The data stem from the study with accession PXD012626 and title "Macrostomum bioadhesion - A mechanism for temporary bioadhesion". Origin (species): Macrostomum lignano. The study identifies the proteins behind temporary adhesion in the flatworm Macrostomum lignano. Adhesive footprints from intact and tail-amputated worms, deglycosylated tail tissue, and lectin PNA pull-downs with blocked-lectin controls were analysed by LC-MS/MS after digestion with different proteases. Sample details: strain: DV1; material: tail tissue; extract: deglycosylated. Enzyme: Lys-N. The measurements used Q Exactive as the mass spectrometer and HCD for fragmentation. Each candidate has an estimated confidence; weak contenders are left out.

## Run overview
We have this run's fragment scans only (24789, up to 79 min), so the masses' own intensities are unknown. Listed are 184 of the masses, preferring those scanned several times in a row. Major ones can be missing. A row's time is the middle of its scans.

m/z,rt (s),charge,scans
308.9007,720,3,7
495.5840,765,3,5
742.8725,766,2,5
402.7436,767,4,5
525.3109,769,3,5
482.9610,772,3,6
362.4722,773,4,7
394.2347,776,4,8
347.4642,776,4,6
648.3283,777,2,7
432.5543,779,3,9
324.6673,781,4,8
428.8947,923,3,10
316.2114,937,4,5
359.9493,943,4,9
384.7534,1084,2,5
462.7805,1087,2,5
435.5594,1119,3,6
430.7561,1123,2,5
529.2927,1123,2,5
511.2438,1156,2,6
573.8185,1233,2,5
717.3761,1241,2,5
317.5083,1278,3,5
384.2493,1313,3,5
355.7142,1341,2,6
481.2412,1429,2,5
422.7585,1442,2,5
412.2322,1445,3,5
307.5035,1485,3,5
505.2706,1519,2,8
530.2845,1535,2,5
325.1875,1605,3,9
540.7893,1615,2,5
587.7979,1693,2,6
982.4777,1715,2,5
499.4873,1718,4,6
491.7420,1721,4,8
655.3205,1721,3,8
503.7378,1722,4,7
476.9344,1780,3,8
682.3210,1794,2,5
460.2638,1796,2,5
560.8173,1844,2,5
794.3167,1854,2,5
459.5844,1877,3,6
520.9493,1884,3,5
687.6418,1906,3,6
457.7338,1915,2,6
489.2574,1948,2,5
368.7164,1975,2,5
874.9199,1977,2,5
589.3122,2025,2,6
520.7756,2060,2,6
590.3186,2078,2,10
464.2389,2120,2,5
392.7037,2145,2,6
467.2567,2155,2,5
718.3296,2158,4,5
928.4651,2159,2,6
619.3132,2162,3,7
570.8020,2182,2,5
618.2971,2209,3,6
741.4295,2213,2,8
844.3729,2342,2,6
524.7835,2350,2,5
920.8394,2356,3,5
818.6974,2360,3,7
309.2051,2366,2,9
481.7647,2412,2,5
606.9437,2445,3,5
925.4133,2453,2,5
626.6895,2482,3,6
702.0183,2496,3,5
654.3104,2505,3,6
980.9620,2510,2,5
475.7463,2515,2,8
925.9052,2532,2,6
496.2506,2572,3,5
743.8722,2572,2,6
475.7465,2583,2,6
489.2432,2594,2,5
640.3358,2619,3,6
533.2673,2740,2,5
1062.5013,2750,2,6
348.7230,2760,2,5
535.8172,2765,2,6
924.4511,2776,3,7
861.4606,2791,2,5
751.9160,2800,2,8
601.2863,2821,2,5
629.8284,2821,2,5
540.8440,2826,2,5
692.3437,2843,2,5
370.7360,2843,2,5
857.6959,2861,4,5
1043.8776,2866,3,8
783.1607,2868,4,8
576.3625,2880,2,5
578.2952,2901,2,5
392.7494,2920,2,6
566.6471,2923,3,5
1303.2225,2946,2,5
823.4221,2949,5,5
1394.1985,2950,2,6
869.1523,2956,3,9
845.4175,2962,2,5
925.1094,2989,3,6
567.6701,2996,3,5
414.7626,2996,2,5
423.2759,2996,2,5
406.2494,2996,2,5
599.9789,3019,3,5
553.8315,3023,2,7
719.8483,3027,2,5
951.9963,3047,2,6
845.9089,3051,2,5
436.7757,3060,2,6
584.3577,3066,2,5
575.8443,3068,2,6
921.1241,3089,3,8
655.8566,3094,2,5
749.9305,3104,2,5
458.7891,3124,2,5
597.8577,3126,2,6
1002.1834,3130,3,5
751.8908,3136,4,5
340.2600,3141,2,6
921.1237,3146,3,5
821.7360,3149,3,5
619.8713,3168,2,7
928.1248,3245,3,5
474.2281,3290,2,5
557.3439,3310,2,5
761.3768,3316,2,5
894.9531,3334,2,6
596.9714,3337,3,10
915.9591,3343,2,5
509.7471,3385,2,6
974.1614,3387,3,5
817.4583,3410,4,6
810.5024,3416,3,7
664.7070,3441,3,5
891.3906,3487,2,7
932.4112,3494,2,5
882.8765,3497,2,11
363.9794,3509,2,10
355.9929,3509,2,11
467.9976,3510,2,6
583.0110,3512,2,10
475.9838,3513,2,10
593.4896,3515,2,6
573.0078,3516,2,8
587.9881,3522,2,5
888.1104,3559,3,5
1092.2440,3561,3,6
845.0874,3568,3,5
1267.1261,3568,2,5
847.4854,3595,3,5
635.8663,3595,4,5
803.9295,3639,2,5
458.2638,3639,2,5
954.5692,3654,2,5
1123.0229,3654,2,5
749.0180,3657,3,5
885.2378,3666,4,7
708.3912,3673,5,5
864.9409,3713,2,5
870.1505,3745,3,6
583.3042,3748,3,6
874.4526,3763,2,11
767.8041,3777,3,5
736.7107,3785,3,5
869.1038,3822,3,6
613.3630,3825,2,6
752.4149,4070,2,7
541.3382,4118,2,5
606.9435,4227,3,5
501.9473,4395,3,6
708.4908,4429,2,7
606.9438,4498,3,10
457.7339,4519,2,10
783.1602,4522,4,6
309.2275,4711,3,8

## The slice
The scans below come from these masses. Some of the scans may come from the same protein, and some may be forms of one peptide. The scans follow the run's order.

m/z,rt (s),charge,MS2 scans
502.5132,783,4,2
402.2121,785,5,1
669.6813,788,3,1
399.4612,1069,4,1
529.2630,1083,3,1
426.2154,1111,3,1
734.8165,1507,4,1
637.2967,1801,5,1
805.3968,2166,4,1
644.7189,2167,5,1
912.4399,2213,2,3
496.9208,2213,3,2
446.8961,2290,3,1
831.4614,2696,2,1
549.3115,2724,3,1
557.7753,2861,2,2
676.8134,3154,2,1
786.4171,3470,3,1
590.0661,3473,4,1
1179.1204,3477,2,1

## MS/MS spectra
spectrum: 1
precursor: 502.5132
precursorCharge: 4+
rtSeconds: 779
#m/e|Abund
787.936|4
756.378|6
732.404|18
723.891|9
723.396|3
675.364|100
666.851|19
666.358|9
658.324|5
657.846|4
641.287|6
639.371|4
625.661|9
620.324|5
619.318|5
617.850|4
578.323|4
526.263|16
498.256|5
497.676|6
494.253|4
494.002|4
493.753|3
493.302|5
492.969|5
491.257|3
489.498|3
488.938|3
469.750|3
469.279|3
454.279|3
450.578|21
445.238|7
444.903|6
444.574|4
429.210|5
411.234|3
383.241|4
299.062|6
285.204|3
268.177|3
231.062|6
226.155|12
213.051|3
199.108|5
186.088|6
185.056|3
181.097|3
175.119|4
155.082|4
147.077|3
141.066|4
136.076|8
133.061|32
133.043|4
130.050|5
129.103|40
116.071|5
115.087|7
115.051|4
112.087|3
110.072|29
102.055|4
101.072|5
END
Top hit: KRHATHIRAYDPKGGADN
Confidence: high
Protein: Glutamine synthetase (A0A1I8GI57)
Ions assigned: imm. H 110.072 | imm. R-NH3 112.087 | y1-H2O 115.051 | y1 133.061 | imm. Y 136.076 | int. GGA 186.088 | int. PK 226.155 | y2-NH3 231.062 | b2-NH3 268.177 | b2 285.204 | int. PKGGA 411.234 | b11³⁺ 450.578 | b4 493.302 | precursor-NH3⁴⁺ 498.256 | int. PKGGAD 526.263 | b10²⁺ 617.850 | b17³⁺ 625.661 | y7-NH3 641.287 | b11-H2O²⁺ 666.358 | b11-NH3²⁺ 666.851 | b11²⁺ 675.364 | b12²⁺ 723.891 | b13²⁺ 787.936

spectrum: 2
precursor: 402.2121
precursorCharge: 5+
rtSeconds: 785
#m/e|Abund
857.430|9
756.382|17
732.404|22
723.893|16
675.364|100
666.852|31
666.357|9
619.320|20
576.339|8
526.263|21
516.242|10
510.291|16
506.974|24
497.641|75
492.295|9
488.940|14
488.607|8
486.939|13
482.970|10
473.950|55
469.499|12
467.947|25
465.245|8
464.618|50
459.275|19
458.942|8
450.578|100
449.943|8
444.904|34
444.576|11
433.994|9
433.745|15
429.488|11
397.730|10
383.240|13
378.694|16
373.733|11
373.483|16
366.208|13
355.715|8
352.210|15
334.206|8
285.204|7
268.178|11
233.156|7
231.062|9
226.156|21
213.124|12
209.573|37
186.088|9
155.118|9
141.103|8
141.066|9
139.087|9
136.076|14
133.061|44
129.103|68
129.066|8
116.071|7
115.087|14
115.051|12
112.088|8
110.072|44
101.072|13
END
Same neutral mass as scan 1, in a different charge state and at about the same time. Shared peaks include that scan's b2, b11²⁺, b11³⁺, b12²⁺ and y1.
Top hit: KRHATHIRAYDPKGGADN
Confidence: high
Protein: Glutamine synthetase (A0A1I8GI57)
Ions assigned: imm. H 110.072 | imm. R-NH3 112.088 | y1-H2O 115.051 | y1 133.061 | imm. Y 136.076 | int. GGA 186.088 | y2-NH3 231.062 | b2-NH3 268.178 | b2 285.204 | b8³⁺ 334.206 | b6²⁺ 366.208 | b11³⁺ 450.578 | int. PKGGAD 526.263 | b5-H2O 576.339 | b11-H2O²⁺ 666.357 | b11-NH3²⁺ 666.852 | b11²⁺ 675.364 | b12²⁺ 723.893

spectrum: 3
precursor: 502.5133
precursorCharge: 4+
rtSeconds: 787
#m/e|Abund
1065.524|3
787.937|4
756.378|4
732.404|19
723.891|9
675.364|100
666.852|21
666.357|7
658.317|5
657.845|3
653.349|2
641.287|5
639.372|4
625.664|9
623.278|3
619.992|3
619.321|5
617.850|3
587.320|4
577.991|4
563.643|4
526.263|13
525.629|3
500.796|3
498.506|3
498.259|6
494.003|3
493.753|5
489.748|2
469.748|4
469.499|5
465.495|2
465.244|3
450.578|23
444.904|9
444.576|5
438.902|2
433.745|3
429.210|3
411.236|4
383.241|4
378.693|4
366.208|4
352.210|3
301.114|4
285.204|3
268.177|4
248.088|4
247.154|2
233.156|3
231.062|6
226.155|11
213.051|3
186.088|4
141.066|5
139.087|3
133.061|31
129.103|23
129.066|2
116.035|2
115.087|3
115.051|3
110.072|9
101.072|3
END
Same neutral mass as scan 2, in a different charge state and at about the same time. Recurring here: scan 2's b2, b6²⁺, b11²⁺, b11³⁺, b12²⁺ and y1.
Top hit: KRHATHIRAYDPKGGADN
Confidence: very high
Protein: Glutamine synthetase (A0A1I8GI57)
Ions assigned: int. GA-CO 101.072 | imm. H 110.072 | y1-H2O 115.051 | y1-NH3 116.035 | int. GA 129.066 | y1 133.061 | int. GGA 186.088 | int. PK 226.155 | y2-NH3 231.062 | b4²⁺ 247.154 | y2 248.088 | b2-NH3 268.177 | b2 285.204 | y3-H2O 301.114 | b6²⁺ 366.208 | int. PKGGA 411.236 | b11³⁺ 450.578 | precursor-NH3⁴⁺ 498.259 | precursor-NH3⁴⁺ isotope 498.506 | b8²⁺ 500.796 | b13³⁺ 525.629 | int. PKGGAD 526.263 | b15³⁺ 563.643 | b16³⁺ 587.320 | b10²⁺ 617.850 | b17³⁺ 625.664 | y7-NH3 641.287 | y7 658.317 | b11-H2O²⁺ 666.357 | b11-NH3²⁺ 666.852 | b11²⁺ 675.364 | b12²⁺ 723.891 | b13²⁺ 787.937

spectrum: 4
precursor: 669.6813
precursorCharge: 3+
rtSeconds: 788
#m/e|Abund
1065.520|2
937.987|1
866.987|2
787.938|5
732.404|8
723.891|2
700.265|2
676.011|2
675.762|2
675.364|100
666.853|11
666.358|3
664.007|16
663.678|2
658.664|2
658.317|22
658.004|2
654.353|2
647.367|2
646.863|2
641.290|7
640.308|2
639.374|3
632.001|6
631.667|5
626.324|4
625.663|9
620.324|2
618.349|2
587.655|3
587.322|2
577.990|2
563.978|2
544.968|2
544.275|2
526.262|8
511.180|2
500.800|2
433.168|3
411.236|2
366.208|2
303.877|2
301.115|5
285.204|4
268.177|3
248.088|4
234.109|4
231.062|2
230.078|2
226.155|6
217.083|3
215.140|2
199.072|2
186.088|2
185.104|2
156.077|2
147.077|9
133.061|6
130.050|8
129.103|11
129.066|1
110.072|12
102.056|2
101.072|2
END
Same neutral mass as scan 1, in a different charge state and at about the same time. Recurring here: scan 1's b2, b11²⁺, b12²⁺, b13²⁺ and y1.
Top hit: KRHATHIRAYDPKGGADN
Confidence: high
Protein: Glutamine synthetase (A0A1I8GI57)
Ions assigned: int. GA-CO 101.072 | imm. H 110.072 | int. GA 129.066 | y1 133.061 | int. GGA 186.088 | int. PK 226.155 | y2-H2O 230.078 | y2-NH3 231.062 | y2 248.088 | b2-NH3 268.177 | b2 285.204 | y3-H2O 301.115 | b6²⁺ 366.208 | int. PKGGA 411.236 | y5 433.168 | b8²⁺ 500.800 | int. PKGGAD 526.262 | y7-H2O 640.308 | y7-NH3 641.290 | y7 658.317 | precursor-H2O³⁺ 663.678 | precursor-NH3³⁺ 664.007 | b11-H2O²⁺ 666.358 | b11-NH3²⁺ 666.853 | b11²⁺ 675.364 | b12²⁺ 723.891 | b13²⁺ 787.938 | b17²⁺ 937.987

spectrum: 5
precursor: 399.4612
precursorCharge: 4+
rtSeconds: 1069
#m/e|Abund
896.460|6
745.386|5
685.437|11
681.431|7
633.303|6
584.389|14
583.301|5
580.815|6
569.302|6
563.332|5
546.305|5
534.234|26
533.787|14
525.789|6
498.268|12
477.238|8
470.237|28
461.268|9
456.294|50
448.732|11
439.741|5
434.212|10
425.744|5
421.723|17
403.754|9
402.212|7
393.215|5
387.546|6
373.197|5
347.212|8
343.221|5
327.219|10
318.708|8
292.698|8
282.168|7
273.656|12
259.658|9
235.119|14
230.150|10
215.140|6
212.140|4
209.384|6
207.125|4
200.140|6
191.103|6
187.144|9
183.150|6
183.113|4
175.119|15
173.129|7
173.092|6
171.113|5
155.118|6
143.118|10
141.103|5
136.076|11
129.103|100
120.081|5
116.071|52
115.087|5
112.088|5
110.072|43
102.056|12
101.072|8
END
Top hit: KEATDEDIKRAYR
Confidence: high
Protein: J domain-containing protein (BOX15_Mlig001090g1, A0A267FGF0)
Ions assigned: imm. E 102.056 | imm. R-NH3 112.088 | imm. Y 136.076 | y1 175.119 | a2 230.150 | y5²⁺ 347.212 | y6²⁺ 403.754 | y7²⁺ 461.268 | y8²⁺ 525.789 | y9²⁺ 583.301

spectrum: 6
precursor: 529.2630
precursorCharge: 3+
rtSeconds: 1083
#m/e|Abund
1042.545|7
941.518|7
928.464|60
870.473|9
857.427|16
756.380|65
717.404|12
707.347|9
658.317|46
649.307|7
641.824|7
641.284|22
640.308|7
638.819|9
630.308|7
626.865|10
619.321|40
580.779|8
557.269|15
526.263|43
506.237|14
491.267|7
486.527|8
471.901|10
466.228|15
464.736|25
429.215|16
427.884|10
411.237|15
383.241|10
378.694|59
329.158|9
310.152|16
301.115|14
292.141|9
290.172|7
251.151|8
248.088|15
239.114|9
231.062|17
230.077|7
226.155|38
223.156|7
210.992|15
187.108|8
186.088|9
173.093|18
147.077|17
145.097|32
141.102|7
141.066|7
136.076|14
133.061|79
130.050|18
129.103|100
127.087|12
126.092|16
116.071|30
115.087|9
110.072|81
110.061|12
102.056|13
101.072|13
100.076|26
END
Relative to scan 4, the neutral mass is about 421.25 Da lighter. The peaks in common include that scan's y1, y2 and y7. Moved by the same mass, divided by the ion's charge: that scan's b8²⁺ to 290.172 (b5²⁺ here), b11²⁺ to 464.736 (b8²⁺ here).
Top hit: ATHIRAYDPKGGADN
Confidence: high
Protein: Glutamine synthetase (A0A1I8GI57)
Ions assigned: imm. H 110.072 | y1 133.061 | imm. Y 136.076 | a2 145.097 | b2 173.093 | int. GGA 186.088 | y2-H2O 230.077 | y2-NH3 231.062 | y2 248.088 | b5²⁺ 290.172 | b3-H2O 292.141 | y3-H2O 301.115 | b3 310.152 | int. PKGGA 411.237 | b8²⁺ 464.736 | y13³⁺ 471.901 | int. RAYD 506.237 | int. PKGGAD 526.263 | y12-NH3²⁺ 630.308 | y12²⁺ 638.819 | y7-H2O 640.308 | y7-NH3 641.284 | y7 658.317 | y13²⁺ 707.347 | b8 928.464

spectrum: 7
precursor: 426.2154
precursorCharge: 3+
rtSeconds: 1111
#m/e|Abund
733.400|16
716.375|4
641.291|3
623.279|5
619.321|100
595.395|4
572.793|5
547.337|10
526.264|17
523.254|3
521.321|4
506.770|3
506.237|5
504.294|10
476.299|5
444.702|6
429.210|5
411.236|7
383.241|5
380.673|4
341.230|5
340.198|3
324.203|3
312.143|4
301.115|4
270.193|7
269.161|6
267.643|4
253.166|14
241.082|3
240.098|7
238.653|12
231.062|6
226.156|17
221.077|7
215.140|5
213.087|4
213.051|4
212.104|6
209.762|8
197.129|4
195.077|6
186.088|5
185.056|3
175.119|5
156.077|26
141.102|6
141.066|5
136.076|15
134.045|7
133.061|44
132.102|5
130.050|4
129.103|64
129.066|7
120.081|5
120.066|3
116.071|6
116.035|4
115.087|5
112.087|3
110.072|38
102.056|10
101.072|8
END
Top hit: IRAYDPKGGADN
Confidence: very high
Protein: Glutamine synthetase (A0A1I8GI57)
Ions assigned: imm. R-NH3 112.087 | y1-NH3 116.035 | y1 133.061 | imm. Y 136.076 | int. GGA 186.088 | y2-NH3 231.062 | b2-NH3 253.166 | b2 270.193 | y3-H2O 301.115 | b3-NH3 324.203 | int. PKGG 340.198 | b3 341.230 | int. PKGGA 411.236 | a4 476.299 | b4 504.294 | int. RAYD 506.237 | b10-NH3²⁺ 506.770 | int. PKGGAD 526.264 | b11²⁺ 572.793 | b5 619.321 | y7-NH3 641.291 | b6 716.375

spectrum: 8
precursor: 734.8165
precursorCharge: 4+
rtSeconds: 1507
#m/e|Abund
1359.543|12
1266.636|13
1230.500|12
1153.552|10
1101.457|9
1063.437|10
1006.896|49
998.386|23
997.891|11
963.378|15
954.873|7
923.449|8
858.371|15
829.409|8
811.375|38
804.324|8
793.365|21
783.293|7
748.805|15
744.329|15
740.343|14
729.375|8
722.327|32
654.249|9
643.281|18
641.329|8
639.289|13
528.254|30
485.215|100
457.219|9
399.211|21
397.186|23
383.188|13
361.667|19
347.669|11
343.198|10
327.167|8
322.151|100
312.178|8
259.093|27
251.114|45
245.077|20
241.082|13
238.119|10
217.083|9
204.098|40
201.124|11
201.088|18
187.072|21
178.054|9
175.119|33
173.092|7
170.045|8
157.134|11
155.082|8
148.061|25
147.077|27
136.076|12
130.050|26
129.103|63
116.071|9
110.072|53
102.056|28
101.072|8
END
Top hit: (+42.01)-AHAYPGTAISGDEQHEENENTDESHR
Confidence: very high
Protein: J domain-containing protein (BOX15_Mlig001090g1, A0A267FGF0)
Ions assigned: imm. Q 101.072 | imm. E 102.056 | imm. H 110.072 | imm. Y 136.076 | int. PG 155.082 | int. TA 173.092 | y1 175.119 | int. IS 201.124 | int. TD 217.083 | int. EE-H2O 241.082 | int. DE 245.077 | b2 251.114 | int. EE 259.093 | y2 312.178 | b3 322.151 | int. PGTA 327.167 | int. GTAI 343.198 | b7-H2O²⁺ 361.667 | b8-H2O²⁺ 397.186 | y3 399.211 | a4 457.219 | b4 485.215 | y4 528.254 | b6 639.289 | y5 643.281 | b7-H2O 722.327 | b7 740.343 | y6 744.329 | y12²⁺ 748.805 | b8-H2O 793.365 | y13-NH3²⁺ 804.324 | b8 811.375 | y7 858.371 | y16-NH3²⁺ 954.873 | y16²⁺ 963.378 | y17-H2O²⁺ 997.891 | y17-NH3²⁺ 998.386 | y17²⁺ 1006.896 | y18²⁺ 1063.437 | y9 1101.457 | y10 1230.500 | y11 1359.543

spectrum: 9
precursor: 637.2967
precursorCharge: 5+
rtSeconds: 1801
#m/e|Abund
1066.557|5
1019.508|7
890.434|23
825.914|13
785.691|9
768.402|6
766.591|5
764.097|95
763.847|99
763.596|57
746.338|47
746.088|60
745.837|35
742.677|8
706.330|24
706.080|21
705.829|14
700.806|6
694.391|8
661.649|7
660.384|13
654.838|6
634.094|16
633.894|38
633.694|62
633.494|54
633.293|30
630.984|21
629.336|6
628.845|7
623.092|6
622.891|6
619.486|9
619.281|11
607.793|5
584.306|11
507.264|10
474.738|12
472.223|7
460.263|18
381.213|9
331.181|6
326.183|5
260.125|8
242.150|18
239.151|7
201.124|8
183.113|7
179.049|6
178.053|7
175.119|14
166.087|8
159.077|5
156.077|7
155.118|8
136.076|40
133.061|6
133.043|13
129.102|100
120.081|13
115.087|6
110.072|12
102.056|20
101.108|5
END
Top hit: KAC(+57.02)PRPDEAGDRAAAAAAYC(+57.02)ESAERQMRA isolated at M+3
Confidence: high
Protein: Pacifastin domain-containing protein (A0A1I8G3C6)
Ions assigned: a1 101.108 | imm. E 102.056 | imm. C(cam) 133.043 | imm. Y 136.076 | b2-NH3 183.113 | y5²⁺ 331.181 | y8²⁺ 474.738 | y10²⁺ 619.281 | precursor-NH3⁵⁺ 633.293 | precursor-NH3⁵⁺ isotope 633.494 | precursor-NH3⁵⁺ 2nd isotope 633.694 | precursor-NH3⁵⁺ 3rd isotope 633.894 | y18³⁺ 661.649 | y11²⁺ 700.806 | y21³⁺ 742.677 | y22³⁺ 785.691 | b18²⁺ 890.434

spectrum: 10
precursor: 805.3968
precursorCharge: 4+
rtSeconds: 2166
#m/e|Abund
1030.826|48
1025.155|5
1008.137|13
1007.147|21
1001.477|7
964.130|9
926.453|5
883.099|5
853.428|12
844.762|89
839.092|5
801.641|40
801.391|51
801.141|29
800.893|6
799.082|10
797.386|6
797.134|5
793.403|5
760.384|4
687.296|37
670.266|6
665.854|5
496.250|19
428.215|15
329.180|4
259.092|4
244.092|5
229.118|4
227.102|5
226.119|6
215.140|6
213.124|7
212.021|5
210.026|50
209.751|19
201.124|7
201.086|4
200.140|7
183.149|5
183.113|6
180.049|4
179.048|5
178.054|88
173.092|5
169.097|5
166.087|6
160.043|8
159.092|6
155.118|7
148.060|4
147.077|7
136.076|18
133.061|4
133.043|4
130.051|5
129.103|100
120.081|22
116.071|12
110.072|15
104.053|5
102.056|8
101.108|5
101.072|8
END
Top hit: KAENEDIRAELEDTKQELDRQSRASASE
Confidence: high
Protein: Mitochondria-eating protein (A0A1I8IHB7)
Ions assigned: imm. Q 101.072 | a1 101.108 | imm. E 102.056 | y1-H2O 130.051 | y1 148.060 | b2-NH3 183.113 | b2 200.140 | b3 329.180 | y9²⁺ 496.250 | b6-NH3 670.266 | b6 687.296 | precursor-H2O⁴⁺ 800.893 | precursor-NH3⁴⁺ 801.141 | precursor-NH3⁴⁺ isotope 801.391 | precursor-NH3⁴⁺ 2nd isotope 801.641 | y22³⁺ 844.762 | y15²⁺ 853.428 | y23³⁺ 883.099 | y25³⁺ 964.130 | y26³⁺ 1007.147 | y27³⁺ 1030.826

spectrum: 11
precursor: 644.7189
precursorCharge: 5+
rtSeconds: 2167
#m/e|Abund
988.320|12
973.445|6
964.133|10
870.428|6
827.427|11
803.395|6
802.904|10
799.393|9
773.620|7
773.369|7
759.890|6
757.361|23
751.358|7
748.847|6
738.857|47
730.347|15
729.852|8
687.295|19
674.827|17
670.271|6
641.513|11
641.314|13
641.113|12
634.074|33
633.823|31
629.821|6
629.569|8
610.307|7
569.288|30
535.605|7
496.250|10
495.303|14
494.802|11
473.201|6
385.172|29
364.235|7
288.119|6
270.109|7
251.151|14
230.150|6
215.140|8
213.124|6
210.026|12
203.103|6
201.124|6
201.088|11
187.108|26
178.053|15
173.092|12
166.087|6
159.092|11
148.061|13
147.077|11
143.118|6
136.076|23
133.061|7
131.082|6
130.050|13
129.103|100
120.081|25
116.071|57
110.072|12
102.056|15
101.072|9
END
Top hit: KAENEDIRAELEDTKQELDRQSRASASE isolated at M+1
Confidence: high
Protein: Mitochondria-eating protein (A0A1I8IHB7)
Ions assigned: imm. Q 101.072 | imm. E 102.056 | y1-H2O 130.050 | y1 148.061 | y3-H2O 288.119 | y9²⁺ 496.250 | y14³⁺ 535.605 | y15³⁺ 569.288 | y11²⁺ 610.307 | precursor-NH3⁵⁺ 641.113 | precursor-NH3⁵⁺ isotope 641.314 | precursor-NH3⁵⁺ 2nd isotope 641.513 | b6-NH3 670.271 | y12²⁺ 674.827 | b6 687.295 | y13-H2O²⁺ 729.852 | y13-NH3²⁺ 730.347 | y13²⁺ 738.857 | b13-NH3²⁺ 748.847 | b13²⁺ 757.361 | y14²⁺ 802.904 | y25³⁺ 964.133

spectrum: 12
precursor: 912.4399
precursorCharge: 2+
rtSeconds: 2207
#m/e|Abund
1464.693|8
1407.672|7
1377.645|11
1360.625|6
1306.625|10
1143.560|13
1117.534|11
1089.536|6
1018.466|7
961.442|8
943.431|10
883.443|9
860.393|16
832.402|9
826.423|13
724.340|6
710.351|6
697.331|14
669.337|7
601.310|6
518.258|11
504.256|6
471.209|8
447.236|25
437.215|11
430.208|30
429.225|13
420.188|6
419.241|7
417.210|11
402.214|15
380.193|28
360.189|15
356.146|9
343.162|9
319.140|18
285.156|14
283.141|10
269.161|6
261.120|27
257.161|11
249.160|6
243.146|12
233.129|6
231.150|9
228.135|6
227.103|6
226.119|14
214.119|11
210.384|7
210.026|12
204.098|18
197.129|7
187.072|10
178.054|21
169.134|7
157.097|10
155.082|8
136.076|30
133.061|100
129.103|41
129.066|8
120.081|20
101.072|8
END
Top hit: KNGFPGPQGPYYTGVGAN
Confidence: very high
Protein: Glutamine synthetase (A0A1I8GI57)
Ions assigned: imm. Q 101.072 | imm. F 120.081 | int. GA 129.066 | int. GV-CO 129.103 | y1 133.061 | imm. Y 136.076 | int. PG 155.082 | int. GV 157.097 | y2-NH3 187.072 | y2 204.098 | int. GVG 214.119 | b2-NH3 226.119 | int. VGA 228.135 | b2 243.146 | y3 261.120 | b3-NH3 283.141 | int. GVGA 285.156 | int. NGF 319.140 | y4-NH3 343.162 | y4 360.189 | int. PGPQ 380.193 | y5 417.210 | a4 419.241 | b4-H2O 429.225 | b4-NH3 430.208 | int. PGPQG 437.215 | b4 447.236 | y6 518.258 | b6 601.310 | b14-NH3²⁺ 724.340 | b8 826.423 | b9 883.443 | b11 1143.560 | b12 1306.625 | y14-NH3 1360.625 | y14 1377.645 | b13 1407.672 | b14 1464.693

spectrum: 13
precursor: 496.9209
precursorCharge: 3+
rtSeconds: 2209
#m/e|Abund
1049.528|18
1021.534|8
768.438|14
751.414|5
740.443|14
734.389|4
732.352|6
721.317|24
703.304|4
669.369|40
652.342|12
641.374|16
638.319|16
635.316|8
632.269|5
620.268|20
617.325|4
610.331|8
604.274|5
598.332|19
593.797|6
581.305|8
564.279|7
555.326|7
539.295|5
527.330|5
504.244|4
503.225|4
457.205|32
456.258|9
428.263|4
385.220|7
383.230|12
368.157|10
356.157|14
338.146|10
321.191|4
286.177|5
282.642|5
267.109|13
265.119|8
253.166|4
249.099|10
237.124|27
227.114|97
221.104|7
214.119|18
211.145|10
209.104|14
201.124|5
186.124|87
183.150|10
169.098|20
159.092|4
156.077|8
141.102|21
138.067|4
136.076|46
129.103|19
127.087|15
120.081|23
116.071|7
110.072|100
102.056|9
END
Top hit: no confident match

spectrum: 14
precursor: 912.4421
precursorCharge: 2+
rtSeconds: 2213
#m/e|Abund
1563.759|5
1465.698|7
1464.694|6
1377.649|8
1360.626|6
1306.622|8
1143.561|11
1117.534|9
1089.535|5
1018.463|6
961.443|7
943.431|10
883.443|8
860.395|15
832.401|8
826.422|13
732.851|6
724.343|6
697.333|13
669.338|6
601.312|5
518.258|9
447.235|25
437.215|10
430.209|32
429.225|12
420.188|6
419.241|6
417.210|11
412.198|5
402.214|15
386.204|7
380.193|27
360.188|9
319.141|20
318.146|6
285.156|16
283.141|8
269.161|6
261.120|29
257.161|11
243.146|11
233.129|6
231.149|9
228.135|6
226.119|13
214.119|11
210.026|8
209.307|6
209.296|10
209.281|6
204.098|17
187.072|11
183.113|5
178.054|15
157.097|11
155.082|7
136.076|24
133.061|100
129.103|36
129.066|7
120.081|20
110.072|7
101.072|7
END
Same precursor as scan 12 and at about the same time. The peaks in common include scan 12's b14, y1, y2, y3, y4, y5, y6 and y14.
Top hit: KNGFPGPQGPYYTGVGAN
Confidence: very high
Protein: Glutamine synthetase (A0A1I8GI57)
Ions assigned: imm. Q 101.072 | imm. F 120.081 | int. GA 129.066 | int. GV-CO 129.103 | y1 133.061 | imm. Y 136.076 | int. PG 155.082 | int. GV 157.097 | y2-NH3 187.072 | y2 204.098 | int. GVG 214.119 | b2-NH3 226.119 | int. VGA 228.135 | b2 243.146 | y3 261.120 | b3-NH3 283.141 | int. GVGA 285.156 | int. GPY 318.146 | int. NGF 319.141 | y4 360.188 | int. PGPQ 380.193 | y5 417.210 | a4 419.241 | b4-H2O 429.225 | b4-NH3 430.209 | int. PGPQG 437.215 | b4 447.235 | y6 518.258 | b6 601.312 | b14-NH3²⁺ 724.343 | b14²⁺ 732.851 | b8 826.422 | b9 883.443 | b11 1143.561 | b12 1306.622 | y14-NH3 1360.626 | y14 1377.649 | b14 1464.694 | b14 isotope 1465.698 | b15 1563.759

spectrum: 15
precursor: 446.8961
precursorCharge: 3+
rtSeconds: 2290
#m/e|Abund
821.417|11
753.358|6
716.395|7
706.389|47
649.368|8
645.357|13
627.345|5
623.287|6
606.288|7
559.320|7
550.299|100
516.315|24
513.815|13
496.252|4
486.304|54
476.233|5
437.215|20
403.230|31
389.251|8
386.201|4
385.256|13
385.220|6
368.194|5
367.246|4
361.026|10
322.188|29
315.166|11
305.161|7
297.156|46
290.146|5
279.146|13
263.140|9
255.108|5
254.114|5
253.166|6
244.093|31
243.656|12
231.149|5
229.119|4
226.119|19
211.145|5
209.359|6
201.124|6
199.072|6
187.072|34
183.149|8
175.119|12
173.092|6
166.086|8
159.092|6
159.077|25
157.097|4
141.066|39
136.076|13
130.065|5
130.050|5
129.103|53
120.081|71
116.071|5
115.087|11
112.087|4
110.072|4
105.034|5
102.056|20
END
Top hit: KMFSEAEIRDL
Confidence: high
Protein: Mitochondria-eating protein (A0A1I8IHB7)
Ions assigned: imm. E 102.056 | imm. R-NH3 112.087 | imm. F 120.081 | y2-H2O 229.119 | y3-H2O 385.220 | y3-NH3 386.201 | y3 403.230 | b4-H2O 476.233 | y4 516.315 | b5 623.287 | y5-H2O 627.345 | y5 645.357 | y6 716.395

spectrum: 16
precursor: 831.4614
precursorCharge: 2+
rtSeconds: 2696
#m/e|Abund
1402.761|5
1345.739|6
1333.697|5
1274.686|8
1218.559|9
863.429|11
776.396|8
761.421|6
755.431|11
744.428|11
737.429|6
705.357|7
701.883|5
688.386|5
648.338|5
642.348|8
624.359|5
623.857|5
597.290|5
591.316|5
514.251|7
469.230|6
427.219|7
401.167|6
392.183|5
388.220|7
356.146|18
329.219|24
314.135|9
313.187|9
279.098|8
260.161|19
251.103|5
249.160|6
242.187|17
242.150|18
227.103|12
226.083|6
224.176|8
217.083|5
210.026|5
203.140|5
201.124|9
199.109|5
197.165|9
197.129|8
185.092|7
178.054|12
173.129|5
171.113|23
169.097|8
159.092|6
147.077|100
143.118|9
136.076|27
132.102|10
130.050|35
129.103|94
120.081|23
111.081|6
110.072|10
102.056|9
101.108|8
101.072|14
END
Top hit: KLSPSEIKDYLAGIQ
Confidence: very high
Protein: a variant or close relative of Proteasome subunit alpha type (BOX15_Mlig012640g3, A0A267G755)
Ions assigned: imm. Q 101.072 | a1 101.108 | imm. E 102.056 | y1-NH3 130.050 | imm. Y 136.076 | y1 147.077 | b2-H2O 224.176 | y2-H2O 242.150 | b2 242.187 | y2 260.161 | int. PSE 314.135 | b3 329.219 | y4 388.220 | int. DYL 392.183 | int. SPSE 401.167 | int. PSEI 427.219 | b6 642.348 | b13²⁺ 701.883 | b7 755.431 | y12 1333.697 | b12 1345.739 | b13 1402.761

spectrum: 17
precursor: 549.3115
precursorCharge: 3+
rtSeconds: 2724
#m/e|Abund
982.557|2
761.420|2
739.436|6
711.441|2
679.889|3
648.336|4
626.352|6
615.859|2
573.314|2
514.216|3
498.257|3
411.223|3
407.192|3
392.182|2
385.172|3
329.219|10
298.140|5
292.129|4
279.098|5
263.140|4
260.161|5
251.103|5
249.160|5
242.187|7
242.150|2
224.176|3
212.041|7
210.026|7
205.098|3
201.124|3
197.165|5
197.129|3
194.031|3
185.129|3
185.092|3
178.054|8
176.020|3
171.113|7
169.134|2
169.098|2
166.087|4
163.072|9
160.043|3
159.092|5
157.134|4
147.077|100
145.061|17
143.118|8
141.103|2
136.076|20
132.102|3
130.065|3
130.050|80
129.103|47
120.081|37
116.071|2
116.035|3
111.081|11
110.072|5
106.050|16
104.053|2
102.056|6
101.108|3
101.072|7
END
Top hit: KLSPAEIKDYLAGIQ
Confidence: very high
Protein: Proteasome subunit alpha type (BOX15_Mlig012640g3, A0A267G755)
Ions assigned: imm. Q 101.072 | a1 101.108 | imm. E 102.056 | y1-NH3 130.050 | imm. Y 136.076 | int. PA-CO 141.103 | int. GI-CO 143.118 | y1 147.077 | int. LA-CO 157.134 | int. PA 169.098 | int. GI 171.113 | int. SP 185.092 | int. LA 185.129 | int. LS 201.124 | b2-H2O 224.176 | y2-H2O 242.150 | b2 242.187 | b5²⁺ 249.160 | int. DY-CO 251.103 | y2 260.161 | int. DY 279.098 | int. PAE 298.140 | b3 329.219 | int. SPAE 385.172 | int. DYL 392.182 | int. KDY 407.192 | int. PAEI 411.223 | b10²⁺ 573.314 | b6 626.352 | a7 711.441 | b7 739.436 | b9 982.557

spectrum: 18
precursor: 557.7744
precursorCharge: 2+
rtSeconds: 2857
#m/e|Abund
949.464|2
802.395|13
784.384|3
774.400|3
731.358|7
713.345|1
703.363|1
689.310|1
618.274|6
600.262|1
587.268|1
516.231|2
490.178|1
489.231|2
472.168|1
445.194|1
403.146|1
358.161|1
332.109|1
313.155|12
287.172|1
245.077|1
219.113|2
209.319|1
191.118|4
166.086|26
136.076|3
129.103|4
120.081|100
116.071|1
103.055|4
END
Top hit: KSASDELAFF
Confidence: very high
Protein: Cystatin domain-containing protein (BOX15_Mlig014280g2, A0A267E0R7)
Ions assigned: imm. F 120.081 | y1 166.086 | int. AF-CO 191.118 | int. AF 219.113 | int. DE 245.077 | b3 287.172 | y2 313.155 | int. SDE 332.109 | int. DEL 358.161 | int. ASDE 403.146 | int. SDEL 445.194 | b5 489.231 | b6-H2O 600.262 | b6 618.274 | a7 703.363 | b7-H2O 713.345 | b7 731.358 | a8 774.400 | b8-H2O 784.384 | b8 802.395 | b9 949.464

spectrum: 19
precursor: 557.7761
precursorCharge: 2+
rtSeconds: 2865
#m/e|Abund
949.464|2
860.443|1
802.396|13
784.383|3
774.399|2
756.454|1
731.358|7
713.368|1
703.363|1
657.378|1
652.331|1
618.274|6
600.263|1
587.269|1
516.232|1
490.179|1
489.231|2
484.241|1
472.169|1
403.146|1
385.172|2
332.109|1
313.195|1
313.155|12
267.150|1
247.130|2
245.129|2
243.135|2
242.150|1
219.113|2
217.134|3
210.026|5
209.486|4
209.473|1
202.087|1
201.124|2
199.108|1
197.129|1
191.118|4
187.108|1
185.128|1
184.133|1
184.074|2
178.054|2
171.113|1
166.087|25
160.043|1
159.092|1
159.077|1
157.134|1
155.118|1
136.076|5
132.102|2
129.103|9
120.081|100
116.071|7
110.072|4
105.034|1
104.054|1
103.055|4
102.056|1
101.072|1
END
Same precursor as scan 18 and at about the same time. The peaks in common include scan 18's b5, b6, b7, b8, b9, y1 and y2.
Top hit: KSASDELAFF
Confidence: very high
Protein: Cystatin domain-containing protein (BOX15_Mlig014280g2, A0A267E0R7)
Ions assigned: imm. E 102.056 | imm. F 120.081 | int. LA-CO 157.134 | int. SA 159.077 | y1 166.087 | int. LA 185.128 | int. AF-CO 191.118 | b2-NH3 199.108 | int. AF 219.113 | int. EL 243.135 | y2 313.155 | int. SDE 332.109 | int. ASDE 403.146 | b5 489.231 | b6-H2O 600.263 | b6 618.274 | a7 703.363 | b7 731.358 | a8 774.399 | b8-H2O 784.383 | b8 802.396 | b9 949.464

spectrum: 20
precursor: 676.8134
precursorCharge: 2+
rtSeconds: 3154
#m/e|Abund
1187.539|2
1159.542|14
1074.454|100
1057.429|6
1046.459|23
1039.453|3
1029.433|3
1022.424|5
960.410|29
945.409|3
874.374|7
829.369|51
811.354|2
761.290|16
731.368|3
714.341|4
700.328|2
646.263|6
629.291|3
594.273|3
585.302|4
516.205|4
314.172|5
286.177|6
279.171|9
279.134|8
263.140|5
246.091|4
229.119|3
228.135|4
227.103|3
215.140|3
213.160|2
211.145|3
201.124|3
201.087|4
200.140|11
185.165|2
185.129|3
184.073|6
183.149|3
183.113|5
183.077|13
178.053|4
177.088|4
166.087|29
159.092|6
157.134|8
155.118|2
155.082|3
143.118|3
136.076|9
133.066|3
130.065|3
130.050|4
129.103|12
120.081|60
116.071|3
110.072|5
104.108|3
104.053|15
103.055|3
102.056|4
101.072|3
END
Top hit: (+42.01)-SAIDREDMNIF
Confidence: very high
Protein: EF-hand domain-containing protein (BOX15_Mlig009131g1, A0A267GBJ9)
Ions assigned: a1 102.056 | imm. M 104.053 | imm. F 120.081 | b1 130.050 | int. AI-CO 157.134 | y1 166.087 | b2-H2O 183.077 | int. AI 185.129 | int. NI-CO 200.140 | b2 201.087 | int. ID-CO 201.124 | int. NI 228.135 | int. ID 229.119 | int. MN 246.091 | y2 279.171 | a3 286.177 | b3 314.172 | int. DRED 516.205 | b5 585.302 | b10²⁺ 594.273 | b6 714.341 | b7-H2O 811.354 | b7 829.369 | b8 960.410 | y8-NH3 1022.424 | y8 1039.453 | a9 1046.459 | b9-NH3 1057.429 | b9 1074.454 | a10 1159.542 | b10 1187.539

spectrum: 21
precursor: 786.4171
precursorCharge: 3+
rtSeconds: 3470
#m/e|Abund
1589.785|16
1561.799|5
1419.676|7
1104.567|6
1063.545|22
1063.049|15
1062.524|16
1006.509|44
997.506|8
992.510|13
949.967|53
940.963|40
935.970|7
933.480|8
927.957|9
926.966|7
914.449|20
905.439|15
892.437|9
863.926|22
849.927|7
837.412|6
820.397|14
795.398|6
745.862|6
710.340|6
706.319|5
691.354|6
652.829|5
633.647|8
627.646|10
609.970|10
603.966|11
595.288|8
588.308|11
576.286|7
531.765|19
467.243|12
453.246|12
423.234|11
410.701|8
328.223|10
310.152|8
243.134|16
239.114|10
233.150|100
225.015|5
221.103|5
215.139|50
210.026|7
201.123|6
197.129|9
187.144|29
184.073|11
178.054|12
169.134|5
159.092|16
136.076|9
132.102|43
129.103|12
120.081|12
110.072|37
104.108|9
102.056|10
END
Top hit: KRYNEELELEDAVHTAILTL
Confidence: very high
Protein: Proteasome subunit alpha type (BOX15_Mlig012640g3, A0A267G755)
Ions assigned: imm. E 102.056 | imm. H 110.072 | y1 132.102 | imm. Y 136.076 | y2-H2O 215.139 | int. HT-H2O 221.103 | y2 233.150 | int. HT 239.114 | int. EL 243.134 | int. HTA 310.152 | y3-H2O 328.223 | b6²⁺ 410.701 | int. HTAI 423.234 | b7²⁺ 467.243 | b8²⁺ 531.765 | b9²⁺ 588.308 | b10²⁺ 652.829 | b5 691.354 | b11²⁺ 710.340 | b12²⁺ 745.862 | b13²⁺ 795.398 | b6 820.397 | b14²⁺ 863.926 | b15-H2O²⁺ 905.439 | b15²⁺ 914.449 | b7 933.480 | b16-H2O²⁺ 940.963 | b16²⁺ 949.967 | b17-H2O²⁺ 997.506 | b17²⁺ 1006.509 | b8 1062.524 | b18²⁺ 1063.049 | b18²⁺ isotope 1063.545 | b19-H2O²⁺ 1104.567 | b11 1419.676 | a13 1561.799 | b13 1589.785

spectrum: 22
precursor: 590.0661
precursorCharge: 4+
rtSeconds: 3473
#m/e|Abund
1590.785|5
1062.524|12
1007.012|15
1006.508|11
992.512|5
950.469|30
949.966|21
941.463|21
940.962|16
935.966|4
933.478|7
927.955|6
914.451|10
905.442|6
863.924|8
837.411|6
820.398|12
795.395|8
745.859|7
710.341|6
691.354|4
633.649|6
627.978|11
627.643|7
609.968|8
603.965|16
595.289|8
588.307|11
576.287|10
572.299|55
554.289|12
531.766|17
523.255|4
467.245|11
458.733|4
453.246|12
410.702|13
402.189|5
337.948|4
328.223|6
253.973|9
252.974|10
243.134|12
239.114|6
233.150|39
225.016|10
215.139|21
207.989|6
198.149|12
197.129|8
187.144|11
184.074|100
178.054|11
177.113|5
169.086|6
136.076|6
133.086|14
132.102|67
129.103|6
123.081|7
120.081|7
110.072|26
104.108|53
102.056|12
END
Same neutral mass as scan 21, in a different charge state and at about the same time. The peaks in common include scan 21's b12²⁺, b13²⁺, b14²⁺, b15²⁺, b16²⁺, b17²⁺, y1 and y2.
Top hit: KRYNEELELEDAVHTAILTL
Confidence: very high
Protein: Proteasome subunit alpha type (BOX15_Mlig012640g3, A0A267G755)
Ions assigned: imm. E 102.056 | imm. H 110.072 | y1 132.102 | imm. Y 136.076 | y2-H2O 215.139 | y2 233.150 | int. HT 239.114 | int. EL 243.134 | y3-H2O 328.223 | b6-NH3²⁺ 402.189 | b6²⁺ 410.702 | b7-NH3²⁺ 458.733 | b7²⁺ 467.245 | b8-NH3²⁺ 523.255 | b8²⁺ 531.766 | b14³⁺ 576.287 | b9²⁺ 588.307 | b15³⁺ 609.968 | b16³⁺ 633.649 | b5 691.354 | b11²⁺ 710.341 | b12²⁺ 745.859 | b13²⁺ 795.395 | b6 820.398 | b14²⁺ 863.924 | b15-H2O²⁺ 905.442 | b15²⁺ 914.451 | b7 933.478 | b16-H2O²⁺ 940.962 | b16-NH3²⁺ 941.463 | b16²⁺ 949.966 | b16²⁺ isotope 950.469 | b17²⁺ 1006.508 | b17²⁺ isotope 1007.012 | b8 1062.524

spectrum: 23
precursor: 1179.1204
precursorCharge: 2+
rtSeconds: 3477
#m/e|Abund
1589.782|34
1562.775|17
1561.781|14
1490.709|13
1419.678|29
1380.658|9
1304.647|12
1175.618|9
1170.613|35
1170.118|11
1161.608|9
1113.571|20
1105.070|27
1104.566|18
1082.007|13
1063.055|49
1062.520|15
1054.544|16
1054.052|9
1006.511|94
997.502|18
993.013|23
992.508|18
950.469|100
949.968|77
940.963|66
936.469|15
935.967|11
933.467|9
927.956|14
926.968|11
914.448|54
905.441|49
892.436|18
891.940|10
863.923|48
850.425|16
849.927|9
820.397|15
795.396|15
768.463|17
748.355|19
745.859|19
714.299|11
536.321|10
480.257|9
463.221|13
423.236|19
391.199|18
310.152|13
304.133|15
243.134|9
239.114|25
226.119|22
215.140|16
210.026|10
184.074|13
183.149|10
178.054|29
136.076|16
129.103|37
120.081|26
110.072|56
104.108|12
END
The same neutral mass as scan 21, in a different charge state and at about the same time. Shared peaks include that scan's b12²⁺, b13, b13²⁺, b14²⁺, b15²⁺, b16²⁺, b17²⁺ and b18²⁺.
Top hit: KRYNEELELEDAVHTAILTL
Confidence: very high
Protein: Proteasome subunit alpha type (BOX15_Mlig012640g3, A0A267G755)
Ions assigned: imm. H 110.072 | imm. Y 136.076 | y2-H2O 215.140 | int. HT 239.114 | int. EL 243.134 | int. HTA 310.152 | int. HTAI 423.236 | b12²⁺ 745.859 | y7 768.463 | b13²⁺ 795.396 | b6 820.397 | b14²⁺ 863.923 | b15-H2O²⁺ 905.441 | b15²⁺ 914.448 | b16-H2O²⁺ 940.963 | b16²⁺ 949.968 | b16²⁺ isotope 950.469 | b17-H2O²⁺ 997.502 | b17²⁺ 1006.511 | b18-H2O²⁺ 1054.052 | b18-NH3²⁺ 1054.544 | b8 1062.520 | b18²⁺ 1063.055 | b19-H2O²⁺ 1104.566 | b19-NH3²⁺ 1105.070 | b19²⁺ 1113.571 | precursor-H2O²⁺ 1170.118 | precursor-NH3²⁺ 1170.613 | b9 1175.618 | b10 1304.647 | b11 1419.678 | b12 1490.709 | a13 1561.781 | a13 isotope 1562.775 | b13 1589.782

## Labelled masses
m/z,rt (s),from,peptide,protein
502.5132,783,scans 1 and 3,KRHATHIRAYDPKGGADN,Glutamine synthetase (A0A1I8GI57)
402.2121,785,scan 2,KRHATHIRAYDPKGGADN,Glutamine synthetase (A0A1I8GI57)
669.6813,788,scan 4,KRHATHIRAYDPKGGADN,Glutamine synthetase (A0A1I8GI57)
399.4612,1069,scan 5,KEATDEDIKRAYR,J domain-containing protein (A0A267FGF0)
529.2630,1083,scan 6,ATHIRAYDPKGGADN,Glutamine synthetase (A0A1I8GI57)
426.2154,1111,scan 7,IRAYDPKGGADN,Glutamine synthetase (A0A1I8GI57)
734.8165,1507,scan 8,(+42.01)-AHAYPGTAISGDEQHEENENTDESHR,J domain-containing protein (A0A267FGF0)
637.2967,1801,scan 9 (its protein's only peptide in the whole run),KAC(+57.02)PRPDEAGDRAAAAAAYC(+57.02)ESAERQMRA isolated at M+3,Pacifastin domain-containing protein (A0A1I8G3C6) (rests on one peptide)
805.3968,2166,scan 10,KAENEDIRAELEDTKQELDRQSRASASE,Mitochondria-eating protein (A0A1I8IHB7)
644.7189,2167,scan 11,KAENEDIRAELEDTKQELDRQSRASASE isolated at M+1,Mitochondria-eating protein (A0A1I8IHB7)
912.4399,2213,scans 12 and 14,KNGFPGPQGPYYTGVGAN,Glutamine synthetase (A0A1I8GI57)
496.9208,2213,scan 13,not assigned,-
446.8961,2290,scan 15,KMFSEAEIRDL,Mitochondria-eating protein (A0A1I8IHB7)
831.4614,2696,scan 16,KLSPSEIKDYLAGIQ,a variant or close relative of Proteasome subunit alpha type (A0A267G755)
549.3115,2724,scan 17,KLSPAEIKDYLAGIQ,Proteasome subunit alpha type (A0A267G755)
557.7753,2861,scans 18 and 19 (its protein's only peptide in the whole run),KSASDELAFF,Cystatin domain-containing protein (A0A267E0R7) (rests on one peptide)
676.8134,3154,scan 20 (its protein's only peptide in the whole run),(+42.01)-SAIDREDMNIF,EF-hand domain-containing protein (A0A267GBJ9) (rests on one peptide)
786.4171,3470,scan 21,KRYNEELELEDAVHTAILTL,Proteasome subunit alpha type (A0A267G755)
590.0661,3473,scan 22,KRYNEELELEDAVHTAILTL,Proteasome subunit alpha type (A0A267G755)
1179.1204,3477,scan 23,KRYNEELELEDAVHTAILTL,Proteasome subunit alpha type (A0A267G755)

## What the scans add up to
- Scans 1, 2, 3, 4, 6, 7, 12 and 14: 4 peptides of Glutamine synthetase (A0A1I8GI57). These scans cover residues 150-167 and 278-295 of its 743 residues.
- Scans 5 and 8: 2 peptides of J domain-containing protein (BOX15_Mlig001090g1, A0A267FGF0). These scans cover residues 71-96 and 115-127 of its 291 residues.
- Scans 10, 11 and 15: 2 peptides of Mitochondria-eating protein (A0A1I8IHB7). These scans cover residues 799-837 of its 1205 residues.
- Scans 16, 17, 21, 22 and 23: 3 peptides of Proteasome subunit alpha type (BOX15_Mlig012640g3, A0A267G755) or of its close relatives.